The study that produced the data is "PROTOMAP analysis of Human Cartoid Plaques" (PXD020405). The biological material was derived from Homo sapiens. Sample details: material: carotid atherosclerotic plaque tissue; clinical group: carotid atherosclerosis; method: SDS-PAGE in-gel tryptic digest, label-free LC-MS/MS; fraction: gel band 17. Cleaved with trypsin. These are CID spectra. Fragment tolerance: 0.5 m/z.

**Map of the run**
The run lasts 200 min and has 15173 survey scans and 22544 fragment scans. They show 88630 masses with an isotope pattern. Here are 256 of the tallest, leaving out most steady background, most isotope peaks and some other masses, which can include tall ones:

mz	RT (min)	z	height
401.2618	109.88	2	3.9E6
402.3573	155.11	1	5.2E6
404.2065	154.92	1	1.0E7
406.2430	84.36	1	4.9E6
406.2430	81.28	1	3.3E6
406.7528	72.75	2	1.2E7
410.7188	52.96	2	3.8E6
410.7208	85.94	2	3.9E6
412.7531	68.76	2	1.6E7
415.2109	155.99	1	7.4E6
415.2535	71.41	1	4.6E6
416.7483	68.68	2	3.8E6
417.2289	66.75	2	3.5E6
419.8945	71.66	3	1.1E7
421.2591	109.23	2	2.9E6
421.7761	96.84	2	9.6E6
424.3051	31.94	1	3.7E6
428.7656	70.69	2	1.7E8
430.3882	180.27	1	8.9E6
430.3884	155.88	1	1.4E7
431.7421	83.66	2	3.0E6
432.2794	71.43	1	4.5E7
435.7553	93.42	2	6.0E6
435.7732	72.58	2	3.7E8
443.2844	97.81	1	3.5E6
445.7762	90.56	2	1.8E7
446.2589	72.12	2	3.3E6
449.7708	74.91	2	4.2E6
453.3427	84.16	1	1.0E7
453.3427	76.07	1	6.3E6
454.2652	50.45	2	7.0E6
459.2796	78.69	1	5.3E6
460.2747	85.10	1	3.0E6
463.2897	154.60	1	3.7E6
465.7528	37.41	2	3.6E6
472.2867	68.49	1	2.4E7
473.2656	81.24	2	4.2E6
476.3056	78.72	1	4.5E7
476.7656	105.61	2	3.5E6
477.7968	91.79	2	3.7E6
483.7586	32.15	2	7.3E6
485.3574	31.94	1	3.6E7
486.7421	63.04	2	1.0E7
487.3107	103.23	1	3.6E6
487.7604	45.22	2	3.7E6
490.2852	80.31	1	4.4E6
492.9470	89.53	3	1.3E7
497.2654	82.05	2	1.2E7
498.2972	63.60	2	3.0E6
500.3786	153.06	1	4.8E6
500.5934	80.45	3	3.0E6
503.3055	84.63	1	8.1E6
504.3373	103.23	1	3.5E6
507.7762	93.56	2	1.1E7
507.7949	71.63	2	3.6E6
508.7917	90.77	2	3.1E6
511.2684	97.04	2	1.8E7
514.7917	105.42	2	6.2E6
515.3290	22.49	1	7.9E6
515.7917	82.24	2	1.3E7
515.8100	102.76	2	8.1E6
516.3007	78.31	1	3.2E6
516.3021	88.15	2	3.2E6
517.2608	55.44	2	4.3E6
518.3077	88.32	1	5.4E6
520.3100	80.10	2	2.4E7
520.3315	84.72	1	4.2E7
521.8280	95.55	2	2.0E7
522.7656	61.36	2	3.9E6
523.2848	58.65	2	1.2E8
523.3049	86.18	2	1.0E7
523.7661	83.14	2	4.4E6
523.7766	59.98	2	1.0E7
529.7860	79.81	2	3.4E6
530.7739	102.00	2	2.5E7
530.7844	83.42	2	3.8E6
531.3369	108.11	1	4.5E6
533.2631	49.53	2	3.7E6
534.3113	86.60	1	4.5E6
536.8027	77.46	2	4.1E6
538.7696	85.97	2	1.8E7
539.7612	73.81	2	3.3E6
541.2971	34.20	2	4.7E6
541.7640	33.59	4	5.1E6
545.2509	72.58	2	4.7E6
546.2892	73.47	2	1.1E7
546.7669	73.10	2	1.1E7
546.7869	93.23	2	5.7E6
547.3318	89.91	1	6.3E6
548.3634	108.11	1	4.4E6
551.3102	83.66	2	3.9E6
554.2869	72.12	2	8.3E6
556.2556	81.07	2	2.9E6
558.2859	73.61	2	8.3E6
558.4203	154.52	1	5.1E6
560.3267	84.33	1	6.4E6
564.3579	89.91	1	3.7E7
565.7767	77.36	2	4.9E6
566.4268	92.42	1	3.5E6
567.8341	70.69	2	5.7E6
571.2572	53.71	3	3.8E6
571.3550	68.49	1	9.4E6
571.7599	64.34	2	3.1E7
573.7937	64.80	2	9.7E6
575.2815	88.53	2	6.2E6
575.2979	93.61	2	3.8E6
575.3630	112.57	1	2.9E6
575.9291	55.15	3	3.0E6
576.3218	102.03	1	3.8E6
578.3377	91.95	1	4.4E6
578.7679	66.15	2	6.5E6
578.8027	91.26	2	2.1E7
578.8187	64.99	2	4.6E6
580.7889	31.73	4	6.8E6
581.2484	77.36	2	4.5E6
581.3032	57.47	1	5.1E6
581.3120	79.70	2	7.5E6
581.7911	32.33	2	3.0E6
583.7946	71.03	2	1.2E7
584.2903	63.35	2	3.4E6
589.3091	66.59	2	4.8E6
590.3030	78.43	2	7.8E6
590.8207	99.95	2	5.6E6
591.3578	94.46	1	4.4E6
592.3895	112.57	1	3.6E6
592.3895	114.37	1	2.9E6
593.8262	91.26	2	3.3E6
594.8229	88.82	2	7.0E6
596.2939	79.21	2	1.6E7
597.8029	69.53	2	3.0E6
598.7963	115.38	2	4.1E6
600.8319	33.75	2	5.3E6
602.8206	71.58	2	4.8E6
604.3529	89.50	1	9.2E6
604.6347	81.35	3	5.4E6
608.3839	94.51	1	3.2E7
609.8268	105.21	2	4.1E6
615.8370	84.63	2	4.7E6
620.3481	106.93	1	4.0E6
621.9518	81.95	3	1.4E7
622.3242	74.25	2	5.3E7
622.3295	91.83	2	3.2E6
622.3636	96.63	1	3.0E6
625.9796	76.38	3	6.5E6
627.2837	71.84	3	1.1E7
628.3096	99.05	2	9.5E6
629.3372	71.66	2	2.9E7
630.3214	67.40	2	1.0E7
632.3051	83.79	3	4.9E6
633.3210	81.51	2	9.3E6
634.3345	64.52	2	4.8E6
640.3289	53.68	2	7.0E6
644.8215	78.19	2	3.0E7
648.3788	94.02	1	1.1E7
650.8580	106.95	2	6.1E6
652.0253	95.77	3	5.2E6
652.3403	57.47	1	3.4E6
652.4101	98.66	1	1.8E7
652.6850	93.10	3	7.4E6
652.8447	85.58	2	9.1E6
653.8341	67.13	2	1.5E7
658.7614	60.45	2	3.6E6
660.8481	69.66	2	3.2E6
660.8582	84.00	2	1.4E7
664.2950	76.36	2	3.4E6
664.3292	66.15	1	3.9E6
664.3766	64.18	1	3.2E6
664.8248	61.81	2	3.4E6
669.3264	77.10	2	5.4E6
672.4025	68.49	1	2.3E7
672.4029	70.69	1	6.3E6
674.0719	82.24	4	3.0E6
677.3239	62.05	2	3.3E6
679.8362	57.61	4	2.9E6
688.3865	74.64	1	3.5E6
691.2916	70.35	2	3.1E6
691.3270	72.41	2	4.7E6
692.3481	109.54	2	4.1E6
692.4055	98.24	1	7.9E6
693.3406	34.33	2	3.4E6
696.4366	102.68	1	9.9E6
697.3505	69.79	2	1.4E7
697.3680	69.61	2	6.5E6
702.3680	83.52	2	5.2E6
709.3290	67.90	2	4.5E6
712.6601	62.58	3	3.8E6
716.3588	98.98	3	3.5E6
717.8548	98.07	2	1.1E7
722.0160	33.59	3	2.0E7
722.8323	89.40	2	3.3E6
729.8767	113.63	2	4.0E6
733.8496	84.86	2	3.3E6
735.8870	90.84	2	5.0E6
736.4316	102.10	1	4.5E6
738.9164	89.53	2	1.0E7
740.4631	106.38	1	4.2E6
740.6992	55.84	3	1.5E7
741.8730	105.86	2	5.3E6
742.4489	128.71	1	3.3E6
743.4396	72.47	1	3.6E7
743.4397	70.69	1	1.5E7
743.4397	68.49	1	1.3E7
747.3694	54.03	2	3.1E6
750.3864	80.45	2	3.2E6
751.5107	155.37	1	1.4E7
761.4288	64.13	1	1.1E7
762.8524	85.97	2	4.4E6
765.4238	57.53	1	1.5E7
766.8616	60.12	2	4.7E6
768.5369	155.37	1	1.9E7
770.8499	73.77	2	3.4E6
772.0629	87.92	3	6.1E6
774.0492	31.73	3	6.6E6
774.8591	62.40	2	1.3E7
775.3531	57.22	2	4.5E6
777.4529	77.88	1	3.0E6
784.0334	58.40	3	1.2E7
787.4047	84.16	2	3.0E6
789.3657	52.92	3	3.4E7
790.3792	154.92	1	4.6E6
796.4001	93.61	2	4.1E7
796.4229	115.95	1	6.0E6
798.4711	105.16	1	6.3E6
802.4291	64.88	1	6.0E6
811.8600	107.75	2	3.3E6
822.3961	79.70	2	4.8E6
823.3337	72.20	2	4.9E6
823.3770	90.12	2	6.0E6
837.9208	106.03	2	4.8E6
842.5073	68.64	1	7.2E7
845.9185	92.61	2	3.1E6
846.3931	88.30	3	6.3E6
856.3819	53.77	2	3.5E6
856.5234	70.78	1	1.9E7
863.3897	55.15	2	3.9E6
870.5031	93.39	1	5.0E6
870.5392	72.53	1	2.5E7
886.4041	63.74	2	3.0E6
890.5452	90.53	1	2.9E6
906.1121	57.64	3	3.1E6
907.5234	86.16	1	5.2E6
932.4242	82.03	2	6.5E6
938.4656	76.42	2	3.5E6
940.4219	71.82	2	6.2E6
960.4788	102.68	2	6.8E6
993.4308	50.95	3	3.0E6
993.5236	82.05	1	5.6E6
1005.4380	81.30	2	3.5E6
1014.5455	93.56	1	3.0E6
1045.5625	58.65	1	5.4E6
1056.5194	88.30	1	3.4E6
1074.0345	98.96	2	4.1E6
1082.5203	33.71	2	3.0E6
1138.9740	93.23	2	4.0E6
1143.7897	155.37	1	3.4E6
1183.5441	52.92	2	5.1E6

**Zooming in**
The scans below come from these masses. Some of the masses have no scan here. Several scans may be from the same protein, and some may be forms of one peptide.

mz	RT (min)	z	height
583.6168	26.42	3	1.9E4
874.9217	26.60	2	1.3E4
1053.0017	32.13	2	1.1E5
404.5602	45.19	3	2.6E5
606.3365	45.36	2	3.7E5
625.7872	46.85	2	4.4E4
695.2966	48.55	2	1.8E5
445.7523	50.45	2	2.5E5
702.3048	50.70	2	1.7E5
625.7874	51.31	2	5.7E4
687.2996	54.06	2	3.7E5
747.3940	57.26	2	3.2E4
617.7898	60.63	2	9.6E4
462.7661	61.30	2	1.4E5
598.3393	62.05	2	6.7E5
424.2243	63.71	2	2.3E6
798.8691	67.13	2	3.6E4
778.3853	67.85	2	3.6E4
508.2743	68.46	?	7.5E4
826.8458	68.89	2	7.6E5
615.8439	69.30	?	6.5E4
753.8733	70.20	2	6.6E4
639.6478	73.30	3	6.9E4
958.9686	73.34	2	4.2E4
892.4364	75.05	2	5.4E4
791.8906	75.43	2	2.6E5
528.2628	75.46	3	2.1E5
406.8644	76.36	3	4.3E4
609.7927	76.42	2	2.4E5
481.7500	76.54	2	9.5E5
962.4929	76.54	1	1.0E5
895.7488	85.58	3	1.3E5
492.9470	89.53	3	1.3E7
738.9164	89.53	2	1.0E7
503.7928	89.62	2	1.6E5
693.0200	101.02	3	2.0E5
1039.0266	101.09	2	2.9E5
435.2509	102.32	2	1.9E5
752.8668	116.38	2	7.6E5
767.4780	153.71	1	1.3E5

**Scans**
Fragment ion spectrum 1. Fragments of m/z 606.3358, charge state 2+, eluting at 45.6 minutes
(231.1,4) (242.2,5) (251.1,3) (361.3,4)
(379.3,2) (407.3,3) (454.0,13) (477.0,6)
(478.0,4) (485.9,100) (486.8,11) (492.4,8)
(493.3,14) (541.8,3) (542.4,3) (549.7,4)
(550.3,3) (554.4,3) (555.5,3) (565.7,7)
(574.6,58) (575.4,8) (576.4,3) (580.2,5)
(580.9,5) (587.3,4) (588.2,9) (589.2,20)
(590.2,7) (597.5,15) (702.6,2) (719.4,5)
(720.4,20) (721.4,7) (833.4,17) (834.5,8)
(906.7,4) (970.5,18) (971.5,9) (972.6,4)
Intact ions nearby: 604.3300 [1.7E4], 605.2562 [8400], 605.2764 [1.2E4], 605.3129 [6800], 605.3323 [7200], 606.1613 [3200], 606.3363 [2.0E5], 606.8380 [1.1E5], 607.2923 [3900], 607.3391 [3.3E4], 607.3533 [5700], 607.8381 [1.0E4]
Leading candidate: LKHLNLGM[Oxidation]NR
Probability: 0.99
Marked peaks: 242.2 b2, 361.3 b3-H2O, 379.3 b3, 485.9 y8²⁺, 492.4 b4, 493.3 y4, 588.2 b5-H2O or y5-H2O, 597.5 prec-H2O²⁺, 719.4 b6, 720.4 y6, 721.4 y6+i, 833.4 y7, 834.5 y7+i, 970.5 y8, 971.5 y8+i

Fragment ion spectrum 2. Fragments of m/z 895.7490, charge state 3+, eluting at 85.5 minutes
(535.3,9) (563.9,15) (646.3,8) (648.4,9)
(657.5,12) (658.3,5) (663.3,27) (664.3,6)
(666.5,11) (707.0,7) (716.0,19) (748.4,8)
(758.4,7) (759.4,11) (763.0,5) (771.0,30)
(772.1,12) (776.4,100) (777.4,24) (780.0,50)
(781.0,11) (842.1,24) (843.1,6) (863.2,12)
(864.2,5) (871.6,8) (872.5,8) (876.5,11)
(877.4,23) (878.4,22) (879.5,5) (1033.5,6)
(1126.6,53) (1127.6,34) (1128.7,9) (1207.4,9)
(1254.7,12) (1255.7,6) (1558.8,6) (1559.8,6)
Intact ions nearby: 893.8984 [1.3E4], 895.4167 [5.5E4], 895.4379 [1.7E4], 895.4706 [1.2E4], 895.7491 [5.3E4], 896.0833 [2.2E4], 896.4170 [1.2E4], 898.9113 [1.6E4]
Leading candidate: RDDDGALHAAC[Carbamidomethyl]QVQPSATLDAAQPR and a sodium ion in place of a proton (+21.982 Da), position not fixed by the fragments
Probability: 0.40
Alternative assignments: another sequence or form (0.60)
Marked peaks: 563.9 y11²⁺, 657.5 y6, 658.3 y6+i, 748.4 b7-NH3, 763.0 b22³⁺, 780.0 b14²⁺, 871.6 y8, 872.5 b16²⁺, 1126.6 y11, 1127.6 y11+i, 1207.4 b23²⁺ or y23²⁺, 1254.7 y12, 1255.7 y12+i, 1559.8 b14

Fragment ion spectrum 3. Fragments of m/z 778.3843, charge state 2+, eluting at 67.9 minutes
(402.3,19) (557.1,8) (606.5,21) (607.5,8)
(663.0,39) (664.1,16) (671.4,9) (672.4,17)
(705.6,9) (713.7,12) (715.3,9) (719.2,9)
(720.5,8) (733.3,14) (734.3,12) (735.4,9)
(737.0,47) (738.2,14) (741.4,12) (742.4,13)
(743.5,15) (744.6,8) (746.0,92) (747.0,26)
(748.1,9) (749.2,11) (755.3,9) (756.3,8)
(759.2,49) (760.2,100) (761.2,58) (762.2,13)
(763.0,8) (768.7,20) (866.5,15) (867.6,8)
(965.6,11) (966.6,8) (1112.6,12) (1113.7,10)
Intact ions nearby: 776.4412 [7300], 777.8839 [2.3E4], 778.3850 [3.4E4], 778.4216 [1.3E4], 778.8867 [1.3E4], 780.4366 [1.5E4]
Leading candidate: EVDVFVSM[Oxidation]GYHKK picked at isotope +1
Probability: 0.90
Marked peaks: 557.1 y9²⁺, 606.5 y10²⁺, 671.4 b6-H2O, 713.7 y12²⁺, 866.5 y7, 867.6 y7+i, 965.6 y8, 966.6 y8+i, 1112.6 y9, 1113.7 y9+i

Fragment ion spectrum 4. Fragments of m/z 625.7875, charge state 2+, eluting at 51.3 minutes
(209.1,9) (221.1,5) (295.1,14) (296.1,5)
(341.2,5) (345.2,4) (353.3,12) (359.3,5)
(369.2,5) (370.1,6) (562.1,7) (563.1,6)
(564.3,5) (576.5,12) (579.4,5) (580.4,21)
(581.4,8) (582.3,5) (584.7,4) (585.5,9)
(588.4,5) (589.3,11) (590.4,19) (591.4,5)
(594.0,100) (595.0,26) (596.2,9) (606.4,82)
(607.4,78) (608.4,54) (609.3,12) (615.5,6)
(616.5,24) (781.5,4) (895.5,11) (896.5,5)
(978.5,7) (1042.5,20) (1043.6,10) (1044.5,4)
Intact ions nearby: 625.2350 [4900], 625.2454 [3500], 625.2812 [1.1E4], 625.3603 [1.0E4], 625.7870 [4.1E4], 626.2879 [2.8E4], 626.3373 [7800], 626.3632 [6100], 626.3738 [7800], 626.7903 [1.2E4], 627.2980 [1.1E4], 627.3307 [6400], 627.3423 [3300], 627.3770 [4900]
Leading candidate: AHM[Oxidation]NSVLM[Oxidation]GMK
Probability: 0.55
Alternative assignments: AHM[Oxidation]NSVLMGM[Oxidation]K (0.30)
Marked peaks for the first candidate: 209.1 b2, 590.4 y10²⁺, 781.5 y7, 895.5 y8, 896.5 y8+i, 1042.5 y9, 1043.6 y9+i

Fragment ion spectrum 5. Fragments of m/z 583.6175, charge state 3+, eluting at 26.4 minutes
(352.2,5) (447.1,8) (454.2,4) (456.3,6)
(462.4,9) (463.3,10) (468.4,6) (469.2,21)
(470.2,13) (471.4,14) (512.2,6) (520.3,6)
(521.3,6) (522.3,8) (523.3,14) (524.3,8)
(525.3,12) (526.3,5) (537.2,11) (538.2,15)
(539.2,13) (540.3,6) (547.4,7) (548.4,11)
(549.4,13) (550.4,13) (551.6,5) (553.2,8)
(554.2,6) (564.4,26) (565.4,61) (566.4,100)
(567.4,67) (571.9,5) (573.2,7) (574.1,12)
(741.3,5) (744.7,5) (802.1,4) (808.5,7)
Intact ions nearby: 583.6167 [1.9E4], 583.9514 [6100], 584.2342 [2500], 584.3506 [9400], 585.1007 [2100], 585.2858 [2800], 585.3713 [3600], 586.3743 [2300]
Leading candidate: no reliable match

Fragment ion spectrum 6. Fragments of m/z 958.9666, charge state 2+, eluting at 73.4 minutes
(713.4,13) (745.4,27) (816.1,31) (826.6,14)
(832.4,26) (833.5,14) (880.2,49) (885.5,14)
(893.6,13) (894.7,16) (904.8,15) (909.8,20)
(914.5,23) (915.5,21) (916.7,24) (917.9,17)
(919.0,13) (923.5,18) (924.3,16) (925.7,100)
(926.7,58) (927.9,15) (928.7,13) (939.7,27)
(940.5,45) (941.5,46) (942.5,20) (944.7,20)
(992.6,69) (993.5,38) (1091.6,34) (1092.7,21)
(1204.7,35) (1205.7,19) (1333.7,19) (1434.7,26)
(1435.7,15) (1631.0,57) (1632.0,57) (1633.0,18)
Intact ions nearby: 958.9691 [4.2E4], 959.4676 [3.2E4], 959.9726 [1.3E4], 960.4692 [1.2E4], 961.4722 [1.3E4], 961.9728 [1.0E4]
Leading candidate: SAKPVTELVC[Carbamidomethyl]SGQC[Carbamidomethyl]GPAR
Probability: 0.99
Marked peaks: 713.4 b7, 745.4 y7, 816.1 y15²⁺, 826.6 b8, 832.4 y8, 833.5 y8+i, 880.2 y16²⁺, 925.7 b9, 926.7 b9+i, 992.6 y9, 993.5 y9+i, 1091.6 y10, 1092.7 y10+i, 1204.7 y11, 1205.7 y11+i, 1333.7 y12, 1434.7 y13, 1435.7 y13+i, 1631.0 y15, 1632.0 y15+i

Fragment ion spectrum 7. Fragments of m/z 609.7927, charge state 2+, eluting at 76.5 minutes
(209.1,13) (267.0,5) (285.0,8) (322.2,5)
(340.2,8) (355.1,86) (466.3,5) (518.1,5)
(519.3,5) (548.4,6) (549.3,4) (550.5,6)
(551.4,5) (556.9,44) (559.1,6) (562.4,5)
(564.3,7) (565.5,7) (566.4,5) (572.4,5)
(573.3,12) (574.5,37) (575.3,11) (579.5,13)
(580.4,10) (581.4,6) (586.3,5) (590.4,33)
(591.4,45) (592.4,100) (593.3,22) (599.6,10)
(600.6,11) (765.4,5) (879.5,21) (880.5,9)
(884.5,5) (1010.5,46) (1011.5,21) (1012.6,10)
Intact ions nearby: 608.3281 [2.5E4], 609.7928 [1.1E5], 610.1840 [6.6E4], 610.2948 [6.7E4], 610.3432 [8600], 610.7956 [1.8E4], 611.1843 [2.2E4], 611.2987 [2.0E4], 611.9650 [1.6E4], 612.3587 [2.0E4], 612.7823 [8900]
Leading candidate: AHMNSVLMGMK
Probability: 0.99
Marked peaks: 209.1 b2, 322.2 b3-H2O, 340.2 b3, 466.3 y4, 562.4 y5-NH3, 574.5 y10²⁺, 579.5 y5, 765.4 y7, 879.5 y8, 880.5 y8+i, 884.5 b8, 1010.5 y9, 1011.5 y9+i

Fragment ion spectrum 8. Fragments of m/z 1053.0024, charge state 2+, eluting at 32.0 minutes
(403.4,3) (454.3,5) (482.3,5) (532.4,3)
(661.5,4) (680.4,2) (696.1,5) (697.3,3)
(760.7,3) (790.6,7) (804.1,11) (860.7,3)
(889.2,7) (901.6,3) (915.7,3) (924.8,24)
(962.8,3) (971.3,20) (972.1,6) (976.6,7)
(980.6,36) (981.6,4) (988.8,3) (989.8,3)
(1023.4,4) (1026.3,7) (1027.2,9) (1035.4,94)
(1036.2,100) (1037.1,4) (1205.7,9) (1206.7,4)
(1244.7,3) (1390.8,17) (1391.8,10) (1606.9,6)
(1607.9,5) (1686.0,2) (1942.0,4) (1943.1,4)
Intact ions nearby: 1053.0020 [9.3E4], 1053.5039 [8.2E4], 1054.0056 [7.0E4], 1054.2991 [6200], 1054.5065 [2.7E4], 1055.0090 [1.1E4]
Leading candidate: QEAGISEGQGTAGEEEEKKK
Probability: 0.99
Marked peaks: 403.4 y3, 482.3 b5-NH3, 532.4 y4, 661.5 y5, 696.1 y13²⁺, 760.7 y14²⁺, 790.6 y6, 804.1 y15²⁺, 860.7 y16²⁺, 889.2 y17²⁺, 901.6 y7-H2O, 915.7 y18-H2O²⁺, 924.8 y18²⁺, 971.3 b19-H2O²⁺, 976.6 y8, 1205.7 y11, 1206.7 y11+i, 1390.8 y13, 1391.8 y13+i, 1606.9 y15, 1607.9 y15+i, 1942.0 b19-NH3, 1943.1 b19-NH3+i

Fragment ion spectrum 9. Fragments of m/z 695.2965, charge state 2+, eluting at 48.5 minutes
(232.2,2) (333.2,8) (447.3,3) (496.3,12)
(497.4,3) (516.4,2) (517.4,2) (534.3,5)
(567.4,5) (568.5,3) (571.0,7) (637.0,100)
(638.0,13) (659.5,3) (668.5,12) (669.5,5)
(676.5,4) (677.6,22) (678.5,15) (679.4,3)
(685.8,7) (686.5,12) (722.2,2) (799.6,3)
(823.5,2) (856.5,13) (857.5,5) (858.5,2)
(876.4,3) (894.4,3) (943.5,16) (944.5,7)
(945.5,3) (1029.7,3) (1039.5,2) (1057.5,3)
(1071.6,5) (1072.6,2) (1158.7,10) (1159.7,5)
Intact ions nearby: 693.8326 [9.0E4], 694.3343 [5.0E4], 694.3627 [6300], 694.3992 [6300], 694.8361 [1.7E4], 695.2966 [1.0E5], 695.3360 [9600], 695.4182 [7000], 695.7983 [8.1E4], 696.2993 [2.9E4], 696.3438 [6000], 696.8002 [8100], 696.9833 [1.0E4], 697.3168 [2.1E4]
Leading candidate: C[Carbamidomethyl]ASQSGMTAYGTR
Probability: 0.99
Marked peaks: 232.2 b2, 333.2 y3, 447.3 b4, 496.3 y4, 497.4 y4+i, 516.4 b5-H2O, 534.3 b5, 567.4 y5, 668.5 y6, 669.5 y6+i, 686.5 prec-H2O²⁺, 799.6 y7, 823.5 b8, 856.5 y8, 857.5 y8+i, 876.4 b9-H2O, 894.4 b9, 943.5 y9, 944.5 y9+i, 1039.5 b10-H2O, 1057.5 b10, 1071.6 y10, 1072.6 y10+i, 1158.7 y11, 1159.7 y11+i

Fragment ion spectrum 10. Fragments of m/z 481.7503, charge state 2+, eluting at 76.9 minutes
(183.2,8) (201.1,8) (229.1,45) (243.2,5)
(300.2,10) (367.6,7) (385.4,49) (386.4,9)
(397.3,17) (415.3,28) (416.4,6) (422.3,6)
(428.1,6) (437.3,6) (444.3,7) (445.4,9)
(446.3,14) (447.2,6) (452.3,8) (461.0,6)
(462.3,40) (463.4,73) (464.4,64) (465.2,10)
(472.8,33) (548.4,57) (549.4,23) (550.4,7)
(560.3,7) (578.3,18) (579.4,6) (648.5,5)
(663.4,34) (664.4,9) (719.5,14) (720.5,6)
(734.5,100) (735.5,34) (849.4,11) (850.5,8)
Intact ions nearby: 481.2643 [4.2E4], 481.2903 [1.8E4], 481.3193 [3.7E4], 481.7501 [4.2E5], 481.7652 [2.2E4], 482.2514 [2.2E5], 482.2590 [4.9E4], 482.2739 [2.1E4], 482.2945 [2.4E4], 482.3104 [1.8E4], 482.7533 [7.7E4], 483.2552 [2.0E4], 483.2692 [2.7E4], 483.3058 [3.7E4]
Leading candidate: LDADYPLR
Probability: 0.99
Marked peaks: 201.1 a2, 229.1 b2, 300.2 b3, 385.4 y3, 386.4 y3+i, 397.3 b4-H2O, 415.3 b4, 416.4 b4+i, 472.8 prec-H2O²⁺, 548.4 y4, 549.4 y4+i, 560.3 b5-H2O, 578.3 b5, 579.4 b5+i, 663.4 y5, 664.4 y5+i, 734.5 y6, 735.5 y6+i, 849.4 y7

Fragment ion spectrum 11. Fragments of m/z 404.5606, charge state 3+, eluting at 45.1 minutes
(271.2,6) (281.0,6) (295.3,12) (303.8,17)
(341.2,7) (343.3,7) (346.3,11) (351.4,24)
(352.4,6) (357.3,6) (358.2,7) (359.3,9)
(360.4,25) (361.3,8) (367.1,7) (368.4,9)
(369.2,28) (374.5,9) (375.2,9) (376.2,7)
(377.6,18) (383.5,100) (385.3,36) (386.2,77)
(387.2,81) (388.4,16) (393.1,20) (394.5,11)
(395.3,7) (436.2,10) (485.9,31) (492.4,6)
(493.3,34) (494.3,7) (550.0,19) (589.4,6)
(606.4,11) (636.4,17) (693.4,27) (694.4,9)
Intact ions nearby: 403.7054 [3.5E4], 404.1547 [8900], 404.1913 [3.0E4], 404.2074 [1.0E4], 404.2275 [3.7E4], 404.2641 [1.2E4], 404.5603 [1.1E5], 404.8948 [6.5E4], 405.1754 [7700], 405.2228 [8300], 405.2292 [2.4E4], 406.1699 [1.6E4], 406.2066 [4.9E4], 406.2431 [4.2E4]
The same neutral mass as scan 1, in a different charge state and at about the same time. Shared peaks include that scan's b4, y4 and y8²⁺.
Leading candidate: LKHLNLGM[Oxidation]NR
Probability: 0.99
Marked peaks: 271.2 y2-H2O, 303.8 y5²⁺ or b5²⁺, 351.4 b6-H2O²⁺ or a3, 360.4 b6²⁺, 436.2 y3, 485.9 y8²⁺, 492.4 b4, 493.3 y4, 494.3 y4+i, 550.0 y9²⁺, 606.4 y5 or b5

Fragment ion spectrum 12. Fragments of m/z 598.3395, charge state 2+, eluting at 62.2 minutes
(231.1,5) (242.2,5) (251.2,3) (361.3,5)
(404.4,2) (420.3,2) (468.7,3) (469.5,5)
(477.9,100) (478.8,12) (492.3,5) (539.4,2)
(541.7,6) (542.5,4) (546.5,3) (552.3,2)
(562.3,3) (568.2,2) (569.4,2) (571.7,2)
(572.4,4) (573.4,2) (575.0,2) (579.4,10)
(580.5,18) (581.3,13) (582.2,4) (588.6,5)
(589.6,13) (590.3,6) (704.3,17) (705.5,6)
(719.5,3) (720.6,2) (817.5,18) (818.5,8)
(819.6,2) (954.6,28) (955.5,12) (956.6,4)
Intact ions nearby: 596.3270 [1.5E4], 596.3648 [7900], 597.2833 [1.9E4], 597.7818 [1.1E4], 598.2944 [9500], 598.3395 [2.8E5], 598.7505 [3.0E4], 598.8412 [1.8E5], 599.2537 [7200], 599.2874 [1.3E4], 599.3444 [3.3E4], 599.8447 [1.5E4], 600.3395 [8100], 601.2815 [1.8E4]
Relative to scan 1, this peptide measures about 15.99 Da lighter. The peaks in common include scan 1's b2, b4 and b6. Shifted by that mass, divided by the ion's charge: that scan's y6 to 704.3, y7 to 817.5, y8 to 954.6, y8²⁺ to 477.9.
Leading candidate: LKHLNLGMNR
Probability: 0.99
Marked peaks: 242.2 b2, 361.3 b3-H2O, 420.3 y3, 477.9 y8²⁺, 492.3 b4, 589.6 prec-H2O²⁺, 704.3 y6, 705.5 y6+i, 719.5 b6, 817.5 y7, 818.5 y7+i, 954.6 y8, 955.5 y8+i

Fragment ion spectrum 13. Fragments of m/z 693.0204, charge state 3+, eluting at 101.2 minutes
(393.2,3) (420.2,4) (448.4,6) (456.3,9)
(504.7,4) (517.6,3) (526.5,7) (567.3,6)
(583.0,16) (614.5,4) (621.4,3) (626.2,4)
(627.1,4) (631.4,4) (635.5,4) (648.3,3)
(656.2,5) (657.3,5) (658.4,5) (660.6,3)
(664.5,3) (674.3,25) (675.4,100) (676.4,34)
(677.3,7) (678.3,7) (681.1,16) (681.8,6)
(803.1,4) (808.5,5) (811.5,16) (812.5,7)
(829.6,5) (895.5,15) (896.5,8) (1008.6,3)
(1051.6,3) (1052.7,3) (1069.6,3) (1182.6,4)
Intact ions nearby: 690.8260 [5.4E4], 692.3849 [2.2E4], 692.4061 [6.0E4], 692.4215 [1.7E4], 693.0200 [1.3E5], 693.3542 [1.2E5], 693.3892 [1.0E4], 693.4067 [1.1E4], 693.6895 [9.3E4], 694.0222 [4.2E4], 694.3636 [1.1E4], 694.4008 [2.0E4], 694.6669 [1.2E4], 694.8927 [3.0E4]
Leading candidate: LTLQPVDNSTISLQM[Oxidation]GTN[Deamidated]K
Probability: 0.85
Alternative assignments: another sequence or form (0.15)
Marked peaks: 420.2 y4, 448.4 y8²⁺, 456.3 b4, 567.3 y5, 583.0 b11-H2O²⁺, 808.5 y7, 811.5 y15²⁺, 829.6 b15²⁺, 895.5 y8, 896.5 y8+i, 1008.6 y9, 1051.6 b10-H2O, 1069.6 b10, 1182.6 b11

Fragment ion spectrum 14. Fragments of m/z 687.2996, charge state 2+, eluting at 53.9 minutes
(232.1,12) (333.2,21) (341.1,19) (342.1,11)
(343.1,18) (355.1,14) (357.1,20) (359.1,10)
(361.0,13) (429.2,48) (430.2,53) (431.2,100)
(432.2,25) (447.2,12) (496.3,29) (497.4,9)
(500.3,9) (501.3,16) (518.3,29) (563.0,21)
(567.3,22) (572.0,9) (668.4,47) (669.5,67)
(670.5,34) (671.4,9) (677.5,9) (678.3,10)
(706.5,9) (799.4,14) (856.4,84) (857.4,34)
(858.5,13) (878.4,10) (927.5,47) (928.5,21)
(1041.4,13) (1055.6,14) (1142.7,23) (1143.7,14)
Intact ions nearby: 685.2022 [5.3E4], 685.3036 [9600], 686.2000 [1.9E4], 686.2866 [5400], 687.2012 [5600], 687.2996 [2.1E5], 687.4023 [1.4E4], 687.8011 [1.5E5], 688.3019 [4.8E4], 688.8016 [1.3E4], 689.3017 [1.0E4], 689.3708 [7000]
Leading candidate: C[Carbamidomethyl]ASQAGMTAYGTR
Probability: 0.99
Marked peaks: 232.1 b2, 333.2 y3, 429.2 b4-H2O, 430.2 b4-NH3, 447.2 b4, 496.3 y4, 497.4 y4+i, 500.3 b5-H2O, 501.3 b5-NH3, 518.3 b5, 563.0 y11-H2O²⁺, 567.3 y5, 572.0 y11²⁺, 668.4 y6, 799.4 y7, 856.4 y8, 857.4 y8+i, 878.4 b9, 927.5 y9, 928.5 y9+i, 1041.4 b10, 1055.6 y10, 1142.7 y11, 1143.7 y11+i

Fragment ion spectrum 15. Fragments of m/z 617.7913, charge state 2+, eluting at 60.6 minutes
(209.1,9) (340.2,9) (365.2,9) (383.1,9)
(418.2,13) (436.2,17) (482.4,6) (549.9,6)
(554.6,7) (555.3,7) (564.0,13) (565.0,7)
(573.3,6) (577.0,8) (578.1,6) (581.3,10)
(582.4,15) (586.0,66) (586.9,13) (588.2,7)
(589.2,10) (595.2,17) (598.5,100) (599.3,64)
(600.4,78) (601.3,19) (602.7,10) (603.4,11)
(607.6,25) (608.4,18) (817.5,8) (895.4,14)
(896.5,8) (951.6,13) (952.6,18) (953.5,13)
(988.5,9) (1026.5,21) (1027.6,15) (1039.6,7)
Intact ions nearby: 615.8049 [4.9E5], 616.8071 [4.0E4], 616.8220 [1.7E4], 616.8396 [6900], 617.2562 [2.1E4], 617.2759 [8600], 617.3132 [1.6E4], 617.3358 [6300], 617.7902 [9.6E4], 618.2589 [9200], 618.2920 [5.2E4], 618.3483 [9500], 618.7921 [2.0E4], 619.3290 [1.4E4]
Compared with scan 7, the neutral mass is about 16.00 Da heavier. The peaks in common include scan 7's b2 and b3. Moved by the same mass, divided by the ion's charge: that scan's y4 to 482.4, y5 to 595.2, y8 to 895.4, y9 to 1026.5, y10²⁺ to 582.4.
Leading candidate: AHMNSVLM[Oxidation]GMK
Probability: 0.55
Alternative assignments: AHMNSVLMGM[Oxidation]K (0.45)
Marked peaks for the first candidate: 209.1 b2, 340.2 b3, 436.2 b4-H2O, 482.4 y4, 573.3 y10-H2O²⁺, 582.4 y10²⁺, 595.2 y5, 895.4 y8, 896.5 y8+i, 1026.5 y9, 1027.6 y9+i

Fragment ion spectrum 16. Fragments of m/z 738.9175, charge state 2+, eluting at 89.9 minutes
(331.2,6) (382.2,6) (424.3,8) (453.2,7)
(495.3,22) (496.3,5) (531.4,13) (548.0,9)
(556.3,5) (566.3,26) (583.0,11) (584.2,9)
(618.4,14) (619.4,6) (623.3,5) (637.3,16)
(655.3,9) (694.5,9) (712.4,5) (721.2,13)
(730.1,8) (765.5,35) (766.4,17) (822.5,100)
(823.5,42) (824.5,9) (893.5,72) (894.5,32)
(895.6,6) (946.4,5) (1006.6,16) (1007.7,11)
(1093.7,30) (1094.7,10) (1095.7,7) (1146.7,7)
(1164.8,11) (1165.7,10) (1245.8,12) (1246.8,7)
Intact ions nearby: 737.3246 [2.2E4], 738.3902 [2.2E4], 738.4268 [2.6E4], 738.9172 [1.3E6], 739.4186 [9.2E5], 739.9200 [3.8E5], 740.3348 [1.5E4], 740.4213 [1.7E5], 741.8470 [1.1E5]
Leading candidate: AGLAASLAGPHSIVGR
Probability: 0.99
Marked peaks: 331.2 y3, 453.2 b6-H2O, 531.4 y5, 556.3 a7, 566.3 b7-H2O, 583.0 y12²⁺, 618.4 y13²⁺, 623.3 b14²⁺, 637.3 b8-H2O, 655.3 b8, 694.5 b9-H2O or y15-H2O²⁺, 712.4 b9, 730.1 prec-H2O²⁺, 765.5 y7, 766.4 y7+i, 822.5 y8, 823.5 y8+i, 893.5 y9, 894.5 y9+i, 946.4 b11, 1006.6 y10, 1007.7 y10+i, 1093.7 y11, 1094.7 y11+i, 1164.8 y12, 1165.7 y12+i, 1245.8 b14, 1246.8 b14+i

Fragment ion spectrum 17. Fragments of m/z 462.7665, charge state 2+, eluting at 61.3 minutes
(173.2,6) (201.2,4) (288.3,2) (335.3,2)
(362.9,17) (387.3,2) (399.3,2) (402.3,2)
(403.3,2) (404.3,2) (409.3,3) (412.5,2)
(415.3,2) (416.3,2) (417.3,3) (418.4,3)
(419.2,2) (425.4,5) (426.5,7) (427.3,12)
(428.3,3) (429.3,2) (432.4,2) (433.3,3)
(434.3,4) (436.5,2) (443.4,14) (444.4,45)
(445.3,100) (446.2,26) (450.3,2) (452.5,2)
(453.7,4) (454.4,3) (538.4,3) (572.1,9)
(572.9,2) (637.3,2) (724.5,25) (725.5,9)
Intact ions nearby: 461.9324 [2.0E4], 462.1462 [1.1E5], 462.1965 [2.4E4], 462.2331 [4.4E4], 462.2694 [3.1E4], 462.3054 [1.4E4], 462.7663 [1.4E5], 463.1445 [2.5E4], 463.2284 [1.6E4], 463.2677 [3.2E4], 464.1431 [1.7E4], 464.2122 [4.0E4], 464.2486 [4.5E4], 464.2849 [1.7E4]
Leading candidate: SLGLEHLR
Probability: 0.95
Marked peaks: 173.2 a2, 201.2 b2, 288.3 y2, 362.9 y6²⁺, 425.4 y3, 724.5 y6, 725.5 y6+i

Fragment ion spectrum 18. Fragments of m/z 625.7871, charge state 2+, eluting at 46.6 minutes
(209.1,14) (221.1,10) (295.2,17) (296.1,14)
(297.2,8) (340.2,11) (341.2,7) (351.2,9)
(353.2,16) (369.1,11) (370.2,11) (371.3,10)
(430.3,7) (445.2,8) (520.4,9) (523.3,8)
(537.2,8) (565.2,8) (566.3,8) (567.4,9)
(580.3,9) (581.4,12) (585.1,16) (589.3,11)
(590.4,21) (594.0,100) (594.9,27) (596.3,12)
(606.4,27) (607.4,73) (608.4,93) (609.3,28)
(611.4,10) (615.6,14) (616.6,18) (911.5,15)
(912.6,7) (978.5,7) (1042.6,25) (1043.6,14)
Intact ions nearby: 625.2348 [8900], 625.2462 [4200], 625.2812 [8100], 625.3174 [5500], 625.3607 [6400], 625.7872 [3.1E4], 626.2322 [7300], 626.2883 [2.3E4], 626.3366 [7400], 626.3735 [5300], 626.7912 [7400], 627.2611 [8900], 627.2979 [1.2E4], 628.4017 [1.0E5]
Against scan 7, the neutral mass is about 31.99 Da heavier. Recurring here: that scan's b2 and b3. Moved by the same mass, divided by the ion's charge: that scan's y5 to 611.4, y8 to 911.5, y9 to 1042.6, y10²⁺ to 590.4.
Leading candidate: AHMNSVLM[Oxidation]GM[Oxidation]K
Probability: 0.99
Marked peaks: 209.1 b2, 340.2 b3, 351.2 y3, 523.3 b5-H2O, 590.4 y10²⁺, 611.4 y5, 911.5 y8, 912.6 y8+i, 1042.6 y9, 1043.6 y9+i

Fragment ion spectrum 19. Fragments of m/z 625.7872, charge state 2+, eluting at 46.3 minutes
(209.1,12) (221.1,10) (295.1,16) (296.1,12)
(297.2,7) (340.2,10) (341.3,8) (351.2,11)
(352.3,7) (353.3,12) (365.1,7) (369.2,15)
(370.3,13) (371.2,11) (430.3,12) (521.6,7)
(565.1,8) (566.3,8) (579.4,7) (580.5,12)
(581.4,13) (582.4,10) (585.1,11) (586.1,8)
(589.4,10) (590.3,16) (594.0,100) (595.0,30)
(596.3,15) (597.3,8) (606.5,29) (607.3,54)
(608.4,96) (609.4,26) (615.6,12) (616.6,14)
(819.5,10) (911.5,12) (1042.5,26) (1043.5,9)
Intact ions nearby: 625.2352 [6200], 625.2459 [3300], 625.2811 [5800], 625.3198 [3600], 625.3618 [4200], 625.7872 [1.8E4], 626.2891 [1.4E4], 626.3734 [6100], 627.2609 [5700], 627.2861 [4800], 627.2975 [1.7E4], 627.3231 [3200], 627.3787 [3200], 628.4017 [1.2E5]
The same precursor as scan 18 and at about the same time. Shared peaks include that scan's b2, b3, y3, y8, y9 and y10²⁺.
Leading candidate: AHMNSVLM[Oxidation]GM[Oxidation]K
Probability: 0.85
Alternative assignments: another sequence or form (0.15)
Marked peaks: 209.1 b2, 340.2 b3, 351.2 y3, 521.6 y9²⁺, 590.3 y10²⁺, 616.6 prec-H2O²⁺, 911.5 y8, 1042.5 y9, 1043.5 y9+i

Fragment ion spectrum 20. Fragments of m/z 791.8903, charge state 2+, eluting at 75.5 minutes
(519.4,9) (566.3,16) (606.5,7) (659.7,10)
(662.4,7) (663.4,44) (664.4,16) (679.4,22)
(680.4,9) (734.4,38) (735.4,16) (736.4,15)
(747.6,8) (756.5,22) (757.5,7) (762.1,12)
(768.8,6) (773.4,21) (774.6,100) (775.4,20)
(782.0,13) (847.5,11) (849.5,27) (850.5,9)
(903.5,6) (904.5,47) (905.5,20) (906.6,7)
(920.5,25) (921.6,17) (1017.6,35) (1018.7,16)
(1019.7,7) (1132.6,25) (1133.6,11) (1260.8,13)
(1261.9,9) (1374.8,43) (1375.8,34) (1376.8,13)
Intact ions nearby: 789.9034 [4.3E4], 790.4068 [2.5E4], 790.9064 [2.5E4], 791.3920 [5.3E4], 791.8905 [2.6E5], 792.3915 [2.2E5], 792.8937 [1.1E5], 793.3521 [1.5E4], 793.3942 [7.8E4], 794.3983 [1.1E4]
Leading candidate: AHNQDLGLAGSC[Carbamidomethyl]LAR
Probability: 0.99
Marked peaks: 519.4 y4, 566.3 b5, 606.5 y5, 662.4 b6-NH3, 663.4 y6, 664.4 y6+i, 679.4 b6, 680.4 b6+i, 734.4 y7, 735.4 y7+i, 747.6 y14-H2O²⁺, 756.5 y14²⁺, 847.5 y8, 849.5 b8, 850.5 b8+i, 903.5 b9-NH3, 904.5 y9, 905.5 y9+i, 920.5 b9, 921.6 b9+i, 1017.6 y10, 1018.7 y10+i, 1132.6 y11, 1133.6 y11+i, 1260.8 y12, 1261.9 y12+i, 1374.8 y13, 1375.8 y13+i

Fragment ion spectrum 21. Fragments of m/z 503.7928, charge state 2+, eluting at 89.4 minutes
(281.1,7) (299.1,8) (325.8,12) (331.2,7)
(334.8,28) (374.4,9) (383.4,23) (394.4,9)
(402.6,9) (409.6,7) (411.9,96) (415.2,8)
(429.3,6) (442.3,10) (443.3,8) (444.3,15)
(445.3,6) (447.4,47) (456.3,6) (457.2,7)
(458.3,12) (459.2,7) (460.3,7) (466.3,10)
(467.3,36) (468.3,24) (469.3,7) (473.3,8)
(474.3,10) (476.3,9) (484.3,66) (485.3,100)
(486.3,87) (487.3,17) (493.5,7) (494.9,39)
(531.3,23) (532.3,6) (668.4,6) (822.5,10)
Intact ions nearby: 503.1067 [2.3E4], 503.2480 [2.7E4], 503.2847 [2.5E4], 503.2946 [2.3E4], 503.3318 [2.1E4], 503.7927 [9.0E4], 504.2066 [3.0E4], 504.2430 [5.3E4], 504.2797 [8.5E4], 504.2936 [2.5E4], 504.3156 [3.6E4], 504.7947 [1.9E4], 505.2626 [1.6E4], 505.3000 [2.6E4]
Relative to scan 16, the neutral mass is about 470.25 Da lighter. The peaks in common include scan 16's y3, y5 and y8. Moved by the same mass, divided by the ion's charge: scan 16's b11 to 476.3 (b5 here), y13²⁺ to 383.4 (y7²⁺ here).
Leading candidate: LAGPHSIVGR
Probability: 0.99
Marked peaks: 325.8 y6-H2O²⁺, 331.2 y3, 334.8 y6²⁺, 374.4 y7-H2O²⁺, 383.4 y7²⁺, 411.9 y8²⁺, 444.3 y4, 445.3 y4+i, 447.4 y9²⁺, 458.3 b5-H2O, 476.3 b5, 494.9 prec-H2O²⁺, 531.3 y5, 532.3 y5+i, 668.4 y6, 822.5 y8

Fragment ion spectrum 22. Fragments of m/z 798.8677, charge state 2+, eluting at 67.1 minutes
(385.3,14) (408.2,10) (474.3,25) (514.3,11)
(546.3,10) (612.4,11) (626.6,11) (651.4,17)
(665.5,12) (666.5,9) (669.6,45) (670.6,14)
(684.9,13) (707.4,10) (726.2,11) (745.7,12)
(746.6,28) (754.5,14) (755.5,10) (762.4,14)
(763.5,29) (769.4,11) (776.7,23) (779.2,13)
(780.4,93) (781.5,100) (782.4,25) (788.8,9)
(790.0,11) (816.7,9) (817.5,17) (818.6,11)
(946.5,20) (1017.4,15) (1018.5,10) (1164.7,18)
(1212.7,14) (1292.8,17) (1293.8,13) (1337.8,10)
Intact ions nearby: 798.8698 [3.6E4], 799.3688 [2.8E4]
Leading candidate: RLDEC[Propionamide]EEAFQGTK
Probability: 0.75
Alternative assignments: another sequence or form (0.25)
Marked peaks: 385.3 b3, 514.3 b4, 651.4 y6, 726.2 b12²⁺, 762.4 y7-H2O, 763.5 y7-NH3, 780.4 y7, 790.0 prec-H2O²⁺, 817.5 b6, 818.6 b6+i, 946.5 b7, 1017.4 b8, 1018.5 b8+i, 1164.7 b9, 1212.7 y10, 1292.8 b10, 1293.8 b10+i

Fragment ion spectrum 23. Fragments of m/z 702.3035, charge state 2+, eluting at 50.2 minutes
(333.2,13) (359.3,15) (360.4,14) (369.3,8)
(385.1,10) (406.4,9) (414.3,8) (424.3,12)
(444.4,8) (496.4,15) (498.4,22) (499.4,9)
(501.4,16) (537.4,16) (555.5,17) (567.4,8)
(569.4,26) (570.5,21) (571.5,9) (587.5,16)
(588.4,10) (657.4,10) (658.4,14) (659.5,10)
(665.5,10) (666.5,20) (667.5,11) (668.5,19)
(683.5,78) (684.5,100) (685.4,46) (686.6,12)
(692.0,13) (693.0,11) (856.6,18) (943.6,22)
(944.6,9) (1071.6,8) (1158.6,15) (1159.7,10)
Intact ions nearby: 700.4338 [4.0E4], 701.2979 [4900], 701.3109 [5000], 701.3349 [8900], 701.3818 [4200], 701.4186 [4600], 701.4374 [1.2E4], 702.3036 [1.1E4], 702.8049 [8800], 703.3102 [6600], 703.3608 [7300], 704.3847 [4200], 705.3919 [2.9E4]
Compared with scan 9, the neutral mass is about 14.01 Da heavier. Shared peaks include scan 9's y4, y5, y6, y8, y9 and y11.
Leading candidate: C[Propionamide]ASQSGMTAYGTR
Probability: 0.70
Alternative assignments: another sequence or form (0.30)
Marked peaks: 333.2 b3, 496.4 y4, 567.4 y5, 668.5 y6, 856.6 y8, 943.6 y9, 944.6 y9+i, 1158.6 y11, 1159.7 y11+i

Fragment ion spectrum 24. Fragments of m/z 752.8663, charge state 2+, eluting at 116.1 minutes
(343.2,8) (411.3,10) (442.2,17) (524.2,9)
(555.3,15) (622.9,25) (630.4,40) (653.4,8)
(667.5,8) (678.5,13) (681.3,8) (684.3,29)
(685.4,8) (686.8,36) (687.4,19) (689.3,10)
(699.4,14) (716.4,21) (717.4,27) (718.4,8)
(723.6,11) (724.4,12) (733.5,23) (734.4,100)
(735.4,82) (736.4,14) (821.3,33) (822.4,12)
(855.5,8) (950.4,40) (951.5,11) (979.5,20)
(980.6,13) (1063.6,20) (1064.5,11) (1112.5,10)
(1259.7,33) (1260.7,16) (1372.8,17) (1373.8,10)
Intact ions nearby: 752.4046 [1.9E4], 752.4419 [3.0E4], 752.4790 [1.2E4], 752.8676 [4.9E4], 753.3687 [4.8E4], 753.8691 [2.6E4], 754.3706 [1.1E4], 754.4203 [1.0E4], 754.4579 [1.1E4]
Leading candidate: NEPTQPRQSGSFR picked at isotope +1
Probability: 0.65
Alternative assignments: another sequence or form (0.35)
Marked peaks: 442.2 b4, 667.5 b6, 681.3 y6

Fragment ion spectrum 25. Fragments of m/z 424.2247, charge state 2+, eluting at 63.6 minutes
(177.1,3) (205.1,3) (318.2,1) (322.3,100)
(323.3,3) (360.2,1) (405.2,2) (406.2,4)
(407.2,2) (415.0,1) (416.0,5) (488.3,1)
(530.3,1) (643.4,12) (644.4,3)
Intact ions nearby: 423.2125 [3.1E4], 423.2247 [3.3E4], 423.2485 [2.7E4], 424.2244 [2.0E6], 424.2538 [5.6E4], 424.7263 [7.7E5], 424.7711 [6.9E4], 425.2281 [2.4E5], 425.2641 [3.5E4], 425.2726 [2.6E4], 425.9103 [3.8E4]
Leading candidate: GFP[Oxidation]GLQGR
Probability: 0.30
Alternative assignments: GFP[Oxidation]GIQGR (0.10); another sequence or form (0.60)
Marked peaks for the first candidate: 177.1 a2, 205.1 b2, 318.2 b3, 322.3 y6²⁺, 360.2 y3, 488.3 b5, 643.4 y6, 644.4 y6+i

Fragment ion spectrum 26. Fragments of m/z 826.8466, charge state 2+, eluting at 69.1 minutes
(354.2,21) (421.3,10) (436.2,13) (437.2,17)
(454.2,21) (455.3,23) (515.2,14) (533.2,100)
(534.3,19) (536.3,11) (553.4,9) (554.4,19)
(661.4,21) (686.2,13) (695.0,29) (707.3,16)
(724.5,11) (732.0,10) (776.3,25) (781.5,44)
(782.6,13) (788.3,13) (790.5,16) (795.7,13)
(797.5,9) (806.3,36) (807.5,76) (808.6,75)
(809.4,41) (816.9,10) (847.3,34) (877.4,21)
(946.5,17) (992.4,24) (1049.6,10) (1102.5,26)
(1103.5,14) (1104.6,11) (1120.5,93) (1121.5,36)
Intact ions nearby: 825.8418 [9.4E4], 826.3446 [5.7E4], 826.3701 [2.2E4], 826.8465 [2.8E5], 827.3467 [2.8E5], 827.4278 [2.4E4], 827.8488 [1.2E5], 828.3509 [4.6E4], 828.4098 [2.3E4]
Leading candidate: YC[Carbamidomethyl]PQGTVADGAPSGTGD
Probability: 0.99
Marked peaks: 436.2 y5, 515.2 y6-H2O, 533.2 y6, 534.3 y6+i, 661.4 y8, 707.3 b6, 776.3 y9, 788.3 b7-H2O, 806.3 b7, 847.3 y10, 877.4 b8, 946.5 y11, 992.4 b9, 1049.6 b10, 1102.5 b11-H2O, 1120.5 b11, 1121.5 b11+i

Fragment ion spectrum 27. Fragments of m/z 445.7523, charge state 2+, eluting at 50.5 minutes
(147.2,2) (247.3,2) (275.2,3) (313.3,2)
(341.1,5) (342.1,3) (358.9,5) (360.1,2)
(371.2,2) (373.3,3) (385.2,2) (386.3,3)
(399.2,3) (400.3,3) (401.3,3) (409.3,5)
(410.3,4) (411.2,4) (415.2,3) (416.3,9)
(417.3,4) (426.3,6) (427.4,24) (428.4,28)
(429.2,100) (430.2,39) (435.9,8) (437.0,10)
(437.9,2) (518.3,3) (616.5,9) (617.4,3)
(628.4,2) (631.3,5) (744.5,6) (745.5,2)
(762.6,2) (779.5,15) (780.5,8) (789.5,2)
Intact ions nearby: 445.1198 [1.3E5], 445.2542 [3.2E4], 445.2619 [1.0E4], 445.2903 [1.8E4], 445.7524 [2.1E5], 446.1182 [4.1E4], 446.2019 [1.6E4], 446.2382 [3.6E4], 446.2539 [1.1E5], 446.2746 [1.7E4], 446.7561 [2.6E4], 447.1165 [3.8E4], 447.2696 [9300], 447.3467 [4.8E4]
Leading candidate: TWTELLK
Probability: 0.55
Alternative assignments: GATEGLSKK (0.05); another sequence or form (0.40)
Marked peaks for the first candidate: 147.2 y1, 371.2 b3-H2O, 373.3 y3, 437.0 prec-H2O²⁺, 518.3 b4, 631.3 b5, 744.5 b6, 745.5 b6+i

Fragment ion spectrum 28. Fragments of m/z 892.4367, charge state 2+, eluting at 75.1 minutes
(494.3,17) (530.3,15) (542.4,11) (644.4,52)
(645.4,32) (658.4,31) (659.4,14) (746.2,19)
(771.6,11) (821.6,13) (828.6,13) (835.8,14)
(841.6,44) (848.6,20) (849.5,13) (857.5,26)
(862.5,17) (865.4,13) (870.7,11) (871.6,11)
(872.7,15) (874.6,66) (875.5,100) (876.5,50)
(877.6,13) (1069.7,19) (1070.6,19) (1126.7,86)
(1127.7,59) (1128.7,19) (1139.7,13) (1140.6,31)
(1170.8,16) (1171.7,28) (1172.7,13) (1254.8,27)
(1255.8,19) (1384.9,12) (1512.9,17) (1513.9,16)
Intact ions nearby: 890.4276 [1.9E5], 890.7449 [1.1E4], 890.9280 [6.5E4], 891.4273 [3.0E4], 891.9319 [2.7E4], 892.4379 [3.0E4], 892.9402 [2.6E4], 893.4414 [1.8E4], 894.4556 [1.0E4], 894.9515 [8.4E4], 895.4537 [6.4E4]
Leading candidate: AAC[Carbamidomethyl]QVQPSATLDAAQPR
Probability: 0.99
Marked peaks: 530.3 b5, 542.4 y5, 658.4 b6, 659.4 b6+i, 821.6 y15²⁺, 871.6 y8, 1126.7 y11, 1254.8 y12, 1255.8 y12+i, 1384.9 b14, 1512.9 b15, 1513.9 b15+i

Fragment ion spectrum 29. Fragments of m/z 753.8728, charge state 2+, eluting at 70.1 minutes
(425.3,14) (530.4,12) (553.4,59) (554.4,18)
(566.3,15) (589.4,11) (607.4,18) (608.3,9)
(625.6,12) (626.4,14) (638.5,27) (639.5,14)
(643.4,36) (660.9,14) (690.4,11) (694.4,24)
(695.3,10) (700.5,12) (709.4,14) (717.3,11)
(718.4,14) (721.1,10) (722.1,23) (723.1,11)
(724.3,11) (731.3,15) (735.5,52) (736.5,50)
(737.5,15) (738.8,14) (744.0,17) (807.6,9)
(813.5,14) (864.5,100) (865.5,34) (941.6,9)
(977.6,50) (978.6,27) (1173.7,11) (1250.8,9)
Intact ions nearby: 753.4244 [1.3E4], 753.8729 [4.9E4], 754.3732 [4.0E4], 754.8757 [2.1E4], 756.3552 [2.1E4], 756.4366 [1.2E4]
Leading candidate: AGQC[Propionamide]VIGLQM[Oxidation]GTNK
Probability: 0.70
Alternative assignments: another sequence or form (0.30)
Marked peaks: 530.4 b5, 566.3 y5, 626.4 b6-NH3, 643.4 b6, 694.4 y6, 695.3 y6+i, 700.5 b7, 718.4 y13²⁺, 807.6 y7, 813.5 b8, 864.5 y8, 865.5 y8+i, 941.6 b9, 977.6 y9, 978.6 y9+i, 1250.8 y11

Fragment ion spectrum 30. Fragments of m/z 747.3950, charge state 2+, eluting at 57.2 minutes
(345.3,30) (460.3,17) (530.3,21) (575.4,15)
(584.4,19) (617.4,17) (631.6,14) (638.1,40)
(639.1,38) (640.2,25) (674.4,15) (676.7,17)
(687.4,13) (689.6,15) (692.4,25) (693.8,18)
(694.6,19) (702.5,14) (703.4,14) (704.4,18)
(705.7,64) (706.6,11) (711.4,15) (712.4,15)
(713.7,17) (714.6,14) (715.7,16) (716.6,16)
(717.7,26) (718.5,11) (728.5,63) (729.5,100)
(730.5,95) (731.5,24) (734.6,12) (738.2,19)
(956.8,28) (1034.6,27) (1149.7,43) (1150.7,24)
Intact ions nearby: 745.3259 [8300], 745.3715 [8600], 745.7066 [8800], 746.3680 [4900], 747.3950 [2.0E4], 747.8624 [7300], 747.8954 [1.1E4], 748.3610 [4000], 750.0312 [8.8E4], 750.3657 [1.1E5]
Leading candidate: RAVVVHAGEDDLGR
Probability: 0.45
Alternative assignments: another sequence or form (0.55)
Marked peaks: 345.3 y3, 460.3 y4, 575.4 y5, 584.4 y11²⁺, 687.4 y6-NH3, 704.4 y6, 1034.6 b10, 1149.7 b11

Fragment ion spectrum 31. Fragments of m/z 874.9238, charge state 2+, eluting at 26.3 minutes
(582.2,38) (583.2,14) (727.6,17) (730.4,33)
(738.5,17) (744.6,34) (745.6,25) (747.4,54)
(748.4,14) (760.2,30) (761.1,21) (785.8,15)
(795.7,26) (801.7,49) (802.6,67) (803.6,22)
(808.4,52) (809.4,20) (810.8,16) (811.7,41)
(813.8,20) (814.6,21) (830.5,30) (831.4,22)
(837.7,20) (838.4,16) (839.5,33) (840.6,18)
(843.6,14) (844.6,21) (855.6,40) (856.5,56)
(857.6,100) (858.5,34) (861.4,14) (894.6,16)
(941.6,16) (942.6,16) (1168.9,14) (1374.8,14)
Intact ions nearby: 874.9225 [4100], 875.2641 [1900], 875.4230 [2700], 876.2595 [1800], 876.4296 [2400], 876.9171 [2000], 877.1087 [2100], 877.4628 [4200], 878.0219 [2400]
Leading candidate: HMQANPEPPKKN[Deamidated]NDK
Probability: 0.25
Alternative assignments: HMQANPEPPKKNN[Deamidated]DK (0.20); another sequence or form (0.55)
Marked peaks for the first candidate: 582.2 b5, 583.2 b5+i, 744.6 b13²⁺, 747.4 y6, 748.4 y6+i, 808.4 b7, 809.4 b7+i, 844.6 y7, 941.6 y8

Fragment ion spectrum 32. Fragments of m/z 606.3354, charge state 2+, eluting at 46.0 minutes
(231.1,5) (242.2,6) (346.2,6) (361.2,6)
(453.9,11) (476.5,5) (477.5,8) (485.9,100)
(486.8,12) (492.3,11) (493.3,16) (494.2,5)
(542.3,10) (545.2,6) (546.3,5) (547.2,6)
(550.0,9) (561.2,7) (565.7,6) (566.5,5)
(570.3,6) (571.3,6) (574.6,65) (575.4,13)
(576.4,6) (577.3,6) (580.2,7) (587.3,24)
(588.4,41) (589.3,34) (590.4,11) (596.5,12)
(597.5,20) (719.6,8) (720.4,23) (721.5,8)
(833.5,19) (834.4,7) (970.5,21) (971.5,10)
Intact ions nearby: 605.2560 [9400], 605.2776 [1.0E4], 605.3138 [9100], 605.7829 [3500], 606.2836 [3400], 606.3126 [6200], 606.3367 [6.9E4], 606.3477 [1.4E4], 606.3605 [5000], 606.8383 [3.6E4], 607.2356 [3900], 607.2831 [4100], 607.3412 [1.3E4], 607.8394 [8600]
The same precursor as scan 1 and at about the same time. Shared peaks include that scan's b2, b4, b6, y4, y6, y7, y8 and y8²⁺.
Leading candidate: LKHLNLGM[Oxidation]NR
Probability: 0.98
Marked peaks: 242.2 b2, 485.9 y8²⁺, 492.3 b4, 493.3 y4, 494.2 y4+i, 550.0 y9²⁺, 588.4 b5-H2O, 597.5 prec-H2O²⁺, 719.6 b6, 720.4 y6, 721.5 y6+i, 833.5 y7, 834.4 y7+i, 970.5 y8, 971.5 y8+i

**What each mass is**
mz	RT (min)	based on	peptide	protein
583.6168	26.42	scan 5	no label	-
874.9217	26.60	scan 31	HMQANPEPPKKN[Deamidated]NDK (only a guess)	RSU1, if the peptide is right
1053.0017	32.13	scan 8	QEAGISEGQGTAGEEEEKKK	DENR
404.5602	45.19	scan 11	LKHLNLGM[Oxidation]NR	RSU1
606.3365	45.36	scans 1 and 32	LKHLNLGM[Oxidation]NR	RSU1
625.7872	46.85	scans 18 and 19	AHMNSVLM[Oxidation]GM[Oxidation]K	CHMP3
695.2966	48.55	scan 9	C[Carbamidomethyl]ASQSGMTAYGTR	CNN2
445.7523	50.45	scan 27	TWTELLK (uncertain)	-
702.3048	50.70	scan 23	C[Propionamide]ASQSGMTAYGTR (uncertain)	CNN2, if the peptide is right
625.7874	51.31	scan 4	AHM[Oxidation]NSVLM[Oxidation]GMK (site uncertain)	CHMP3
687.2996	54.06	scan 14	C[Carbamidomethyl]ASQAGMTAYGTR	CNN3
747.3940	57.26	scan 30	RAVVVHAGEDDLGR (only a guess)	SOD3, if the peptide is right
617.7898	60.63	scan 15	AHMNSVLM[Oxidation]GMK (site uncertain)	CHMP3
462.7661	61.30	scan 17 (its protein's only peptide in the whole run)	SLGLEHLR	TNKS (rests on one peptide)
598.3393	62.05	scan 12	LKHLNLGMNR	RSU1
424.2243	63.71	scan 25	GFP[Oxidation]GLQGR (only a guess)	COL4A2 (or a close relative), if the peptide is right
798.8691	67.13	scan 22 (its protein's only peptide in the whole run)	RLDEC[Propionamide]EEAFQGTK (uncertain)	PSME3, if the peptide is right (rests on one peptide)
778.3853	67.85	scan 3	EVDVFVSM[Oxidation]GYHKK picked at isotope +1	HAPLN1
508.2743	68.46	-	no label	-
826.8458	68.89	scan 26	YC[Carbamidomethyl]PQGTVADGAPSGTGD	CNN2
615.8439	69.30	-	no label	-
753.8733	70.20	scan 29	AGQC[Propionamide]VIGLQM[Oxidation]GTNK (uncertain)	CNN2, if the peptide is right
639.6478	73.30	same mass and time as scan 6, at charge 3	SAKPVTELVC[Carbamidomethyl]SGQC[Carbamidomethyl]GPAR	SOST
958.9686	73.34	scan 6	SAKPVTELVC[Carbamidomethyl]SGQC[Carbamidomethyl]GPAR	SOST
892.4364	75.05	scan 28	AAC[Carbamidomethyl]QVQPSATLDAAQPR	SOD3
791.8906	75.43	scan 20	AHNQDLGLAGSC[Carbamidomethyl]LAR	COL4A2
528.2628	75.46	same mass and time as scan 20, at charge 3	AHNQDLGLAGSC[Carbamidomethyl]LAR	COL4A2
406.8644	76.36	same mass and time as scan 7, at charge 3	AHMNSVLMGMK	CHMP3
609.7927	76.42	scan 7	AHMNSVLMGMK	CHMP3
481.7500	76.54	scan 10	LDADYPLR	DENR
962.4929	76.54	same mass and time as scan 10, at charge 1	LDADYPLR	DENR
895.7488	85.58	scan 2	RDDDGALHAAC[Carbamidomethyl]QVQPSATLDAAQPR with a sodium ion in place of a proton (+21.982 Da); the site is not settled (only a guess)	SOD3, if the peptide is right
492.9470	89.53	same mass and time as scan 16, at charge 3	AGLAASLAGPHSIVGR	SOD3
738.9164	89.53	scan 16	AGLAASLAGPHSIVGR	SOD3
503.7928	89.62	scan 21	LAGPHSIVGR	SOD3
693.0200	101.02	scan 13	LTLQPVDNSTISLQM[Oxidation]GTN[Deamidated]K	CNN3
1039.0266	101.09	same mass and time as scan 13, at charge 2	LTLQPVDNSTISLQM[Oxidation]GTN[Deamidated]K	CNN3
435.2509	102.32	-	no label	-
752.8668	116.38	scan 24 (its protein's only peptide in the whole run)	NEPTQPRQSGSFR picked at isotope +1 (uncertain)	PDLIM3 (or a close relative), if the peptide is right (rests on one peptide)
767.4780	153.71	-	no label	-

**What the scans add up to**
- Scans 8 and 10: 2 peptides of Density-regulated protein (DENR, O43583). These scans cover residues 23-30 and 76-95 of its 198 residues.
- Scans 9 and 26: 2 peptides of Calponin-2 (CNN2, Q99439). These scans cover residues 175-187 and 273-289 of its 309 residues. Scans 23 and 29 may belong here too.
- Scans 13 and 14: 2 peptides of Calponin-3 (CNN3, Q15417). These scans cover residues 173-185 and 233-251 of its 329 residues.
- Scans 16, 21 and 28: 3 peptides of Extracellular superoxide dismutase [Cu-Zn] (SOD3, P08294). These scans cover residues 61-77 and 161-176 of its 240 residues. Scans 2 and 30 may belong here too.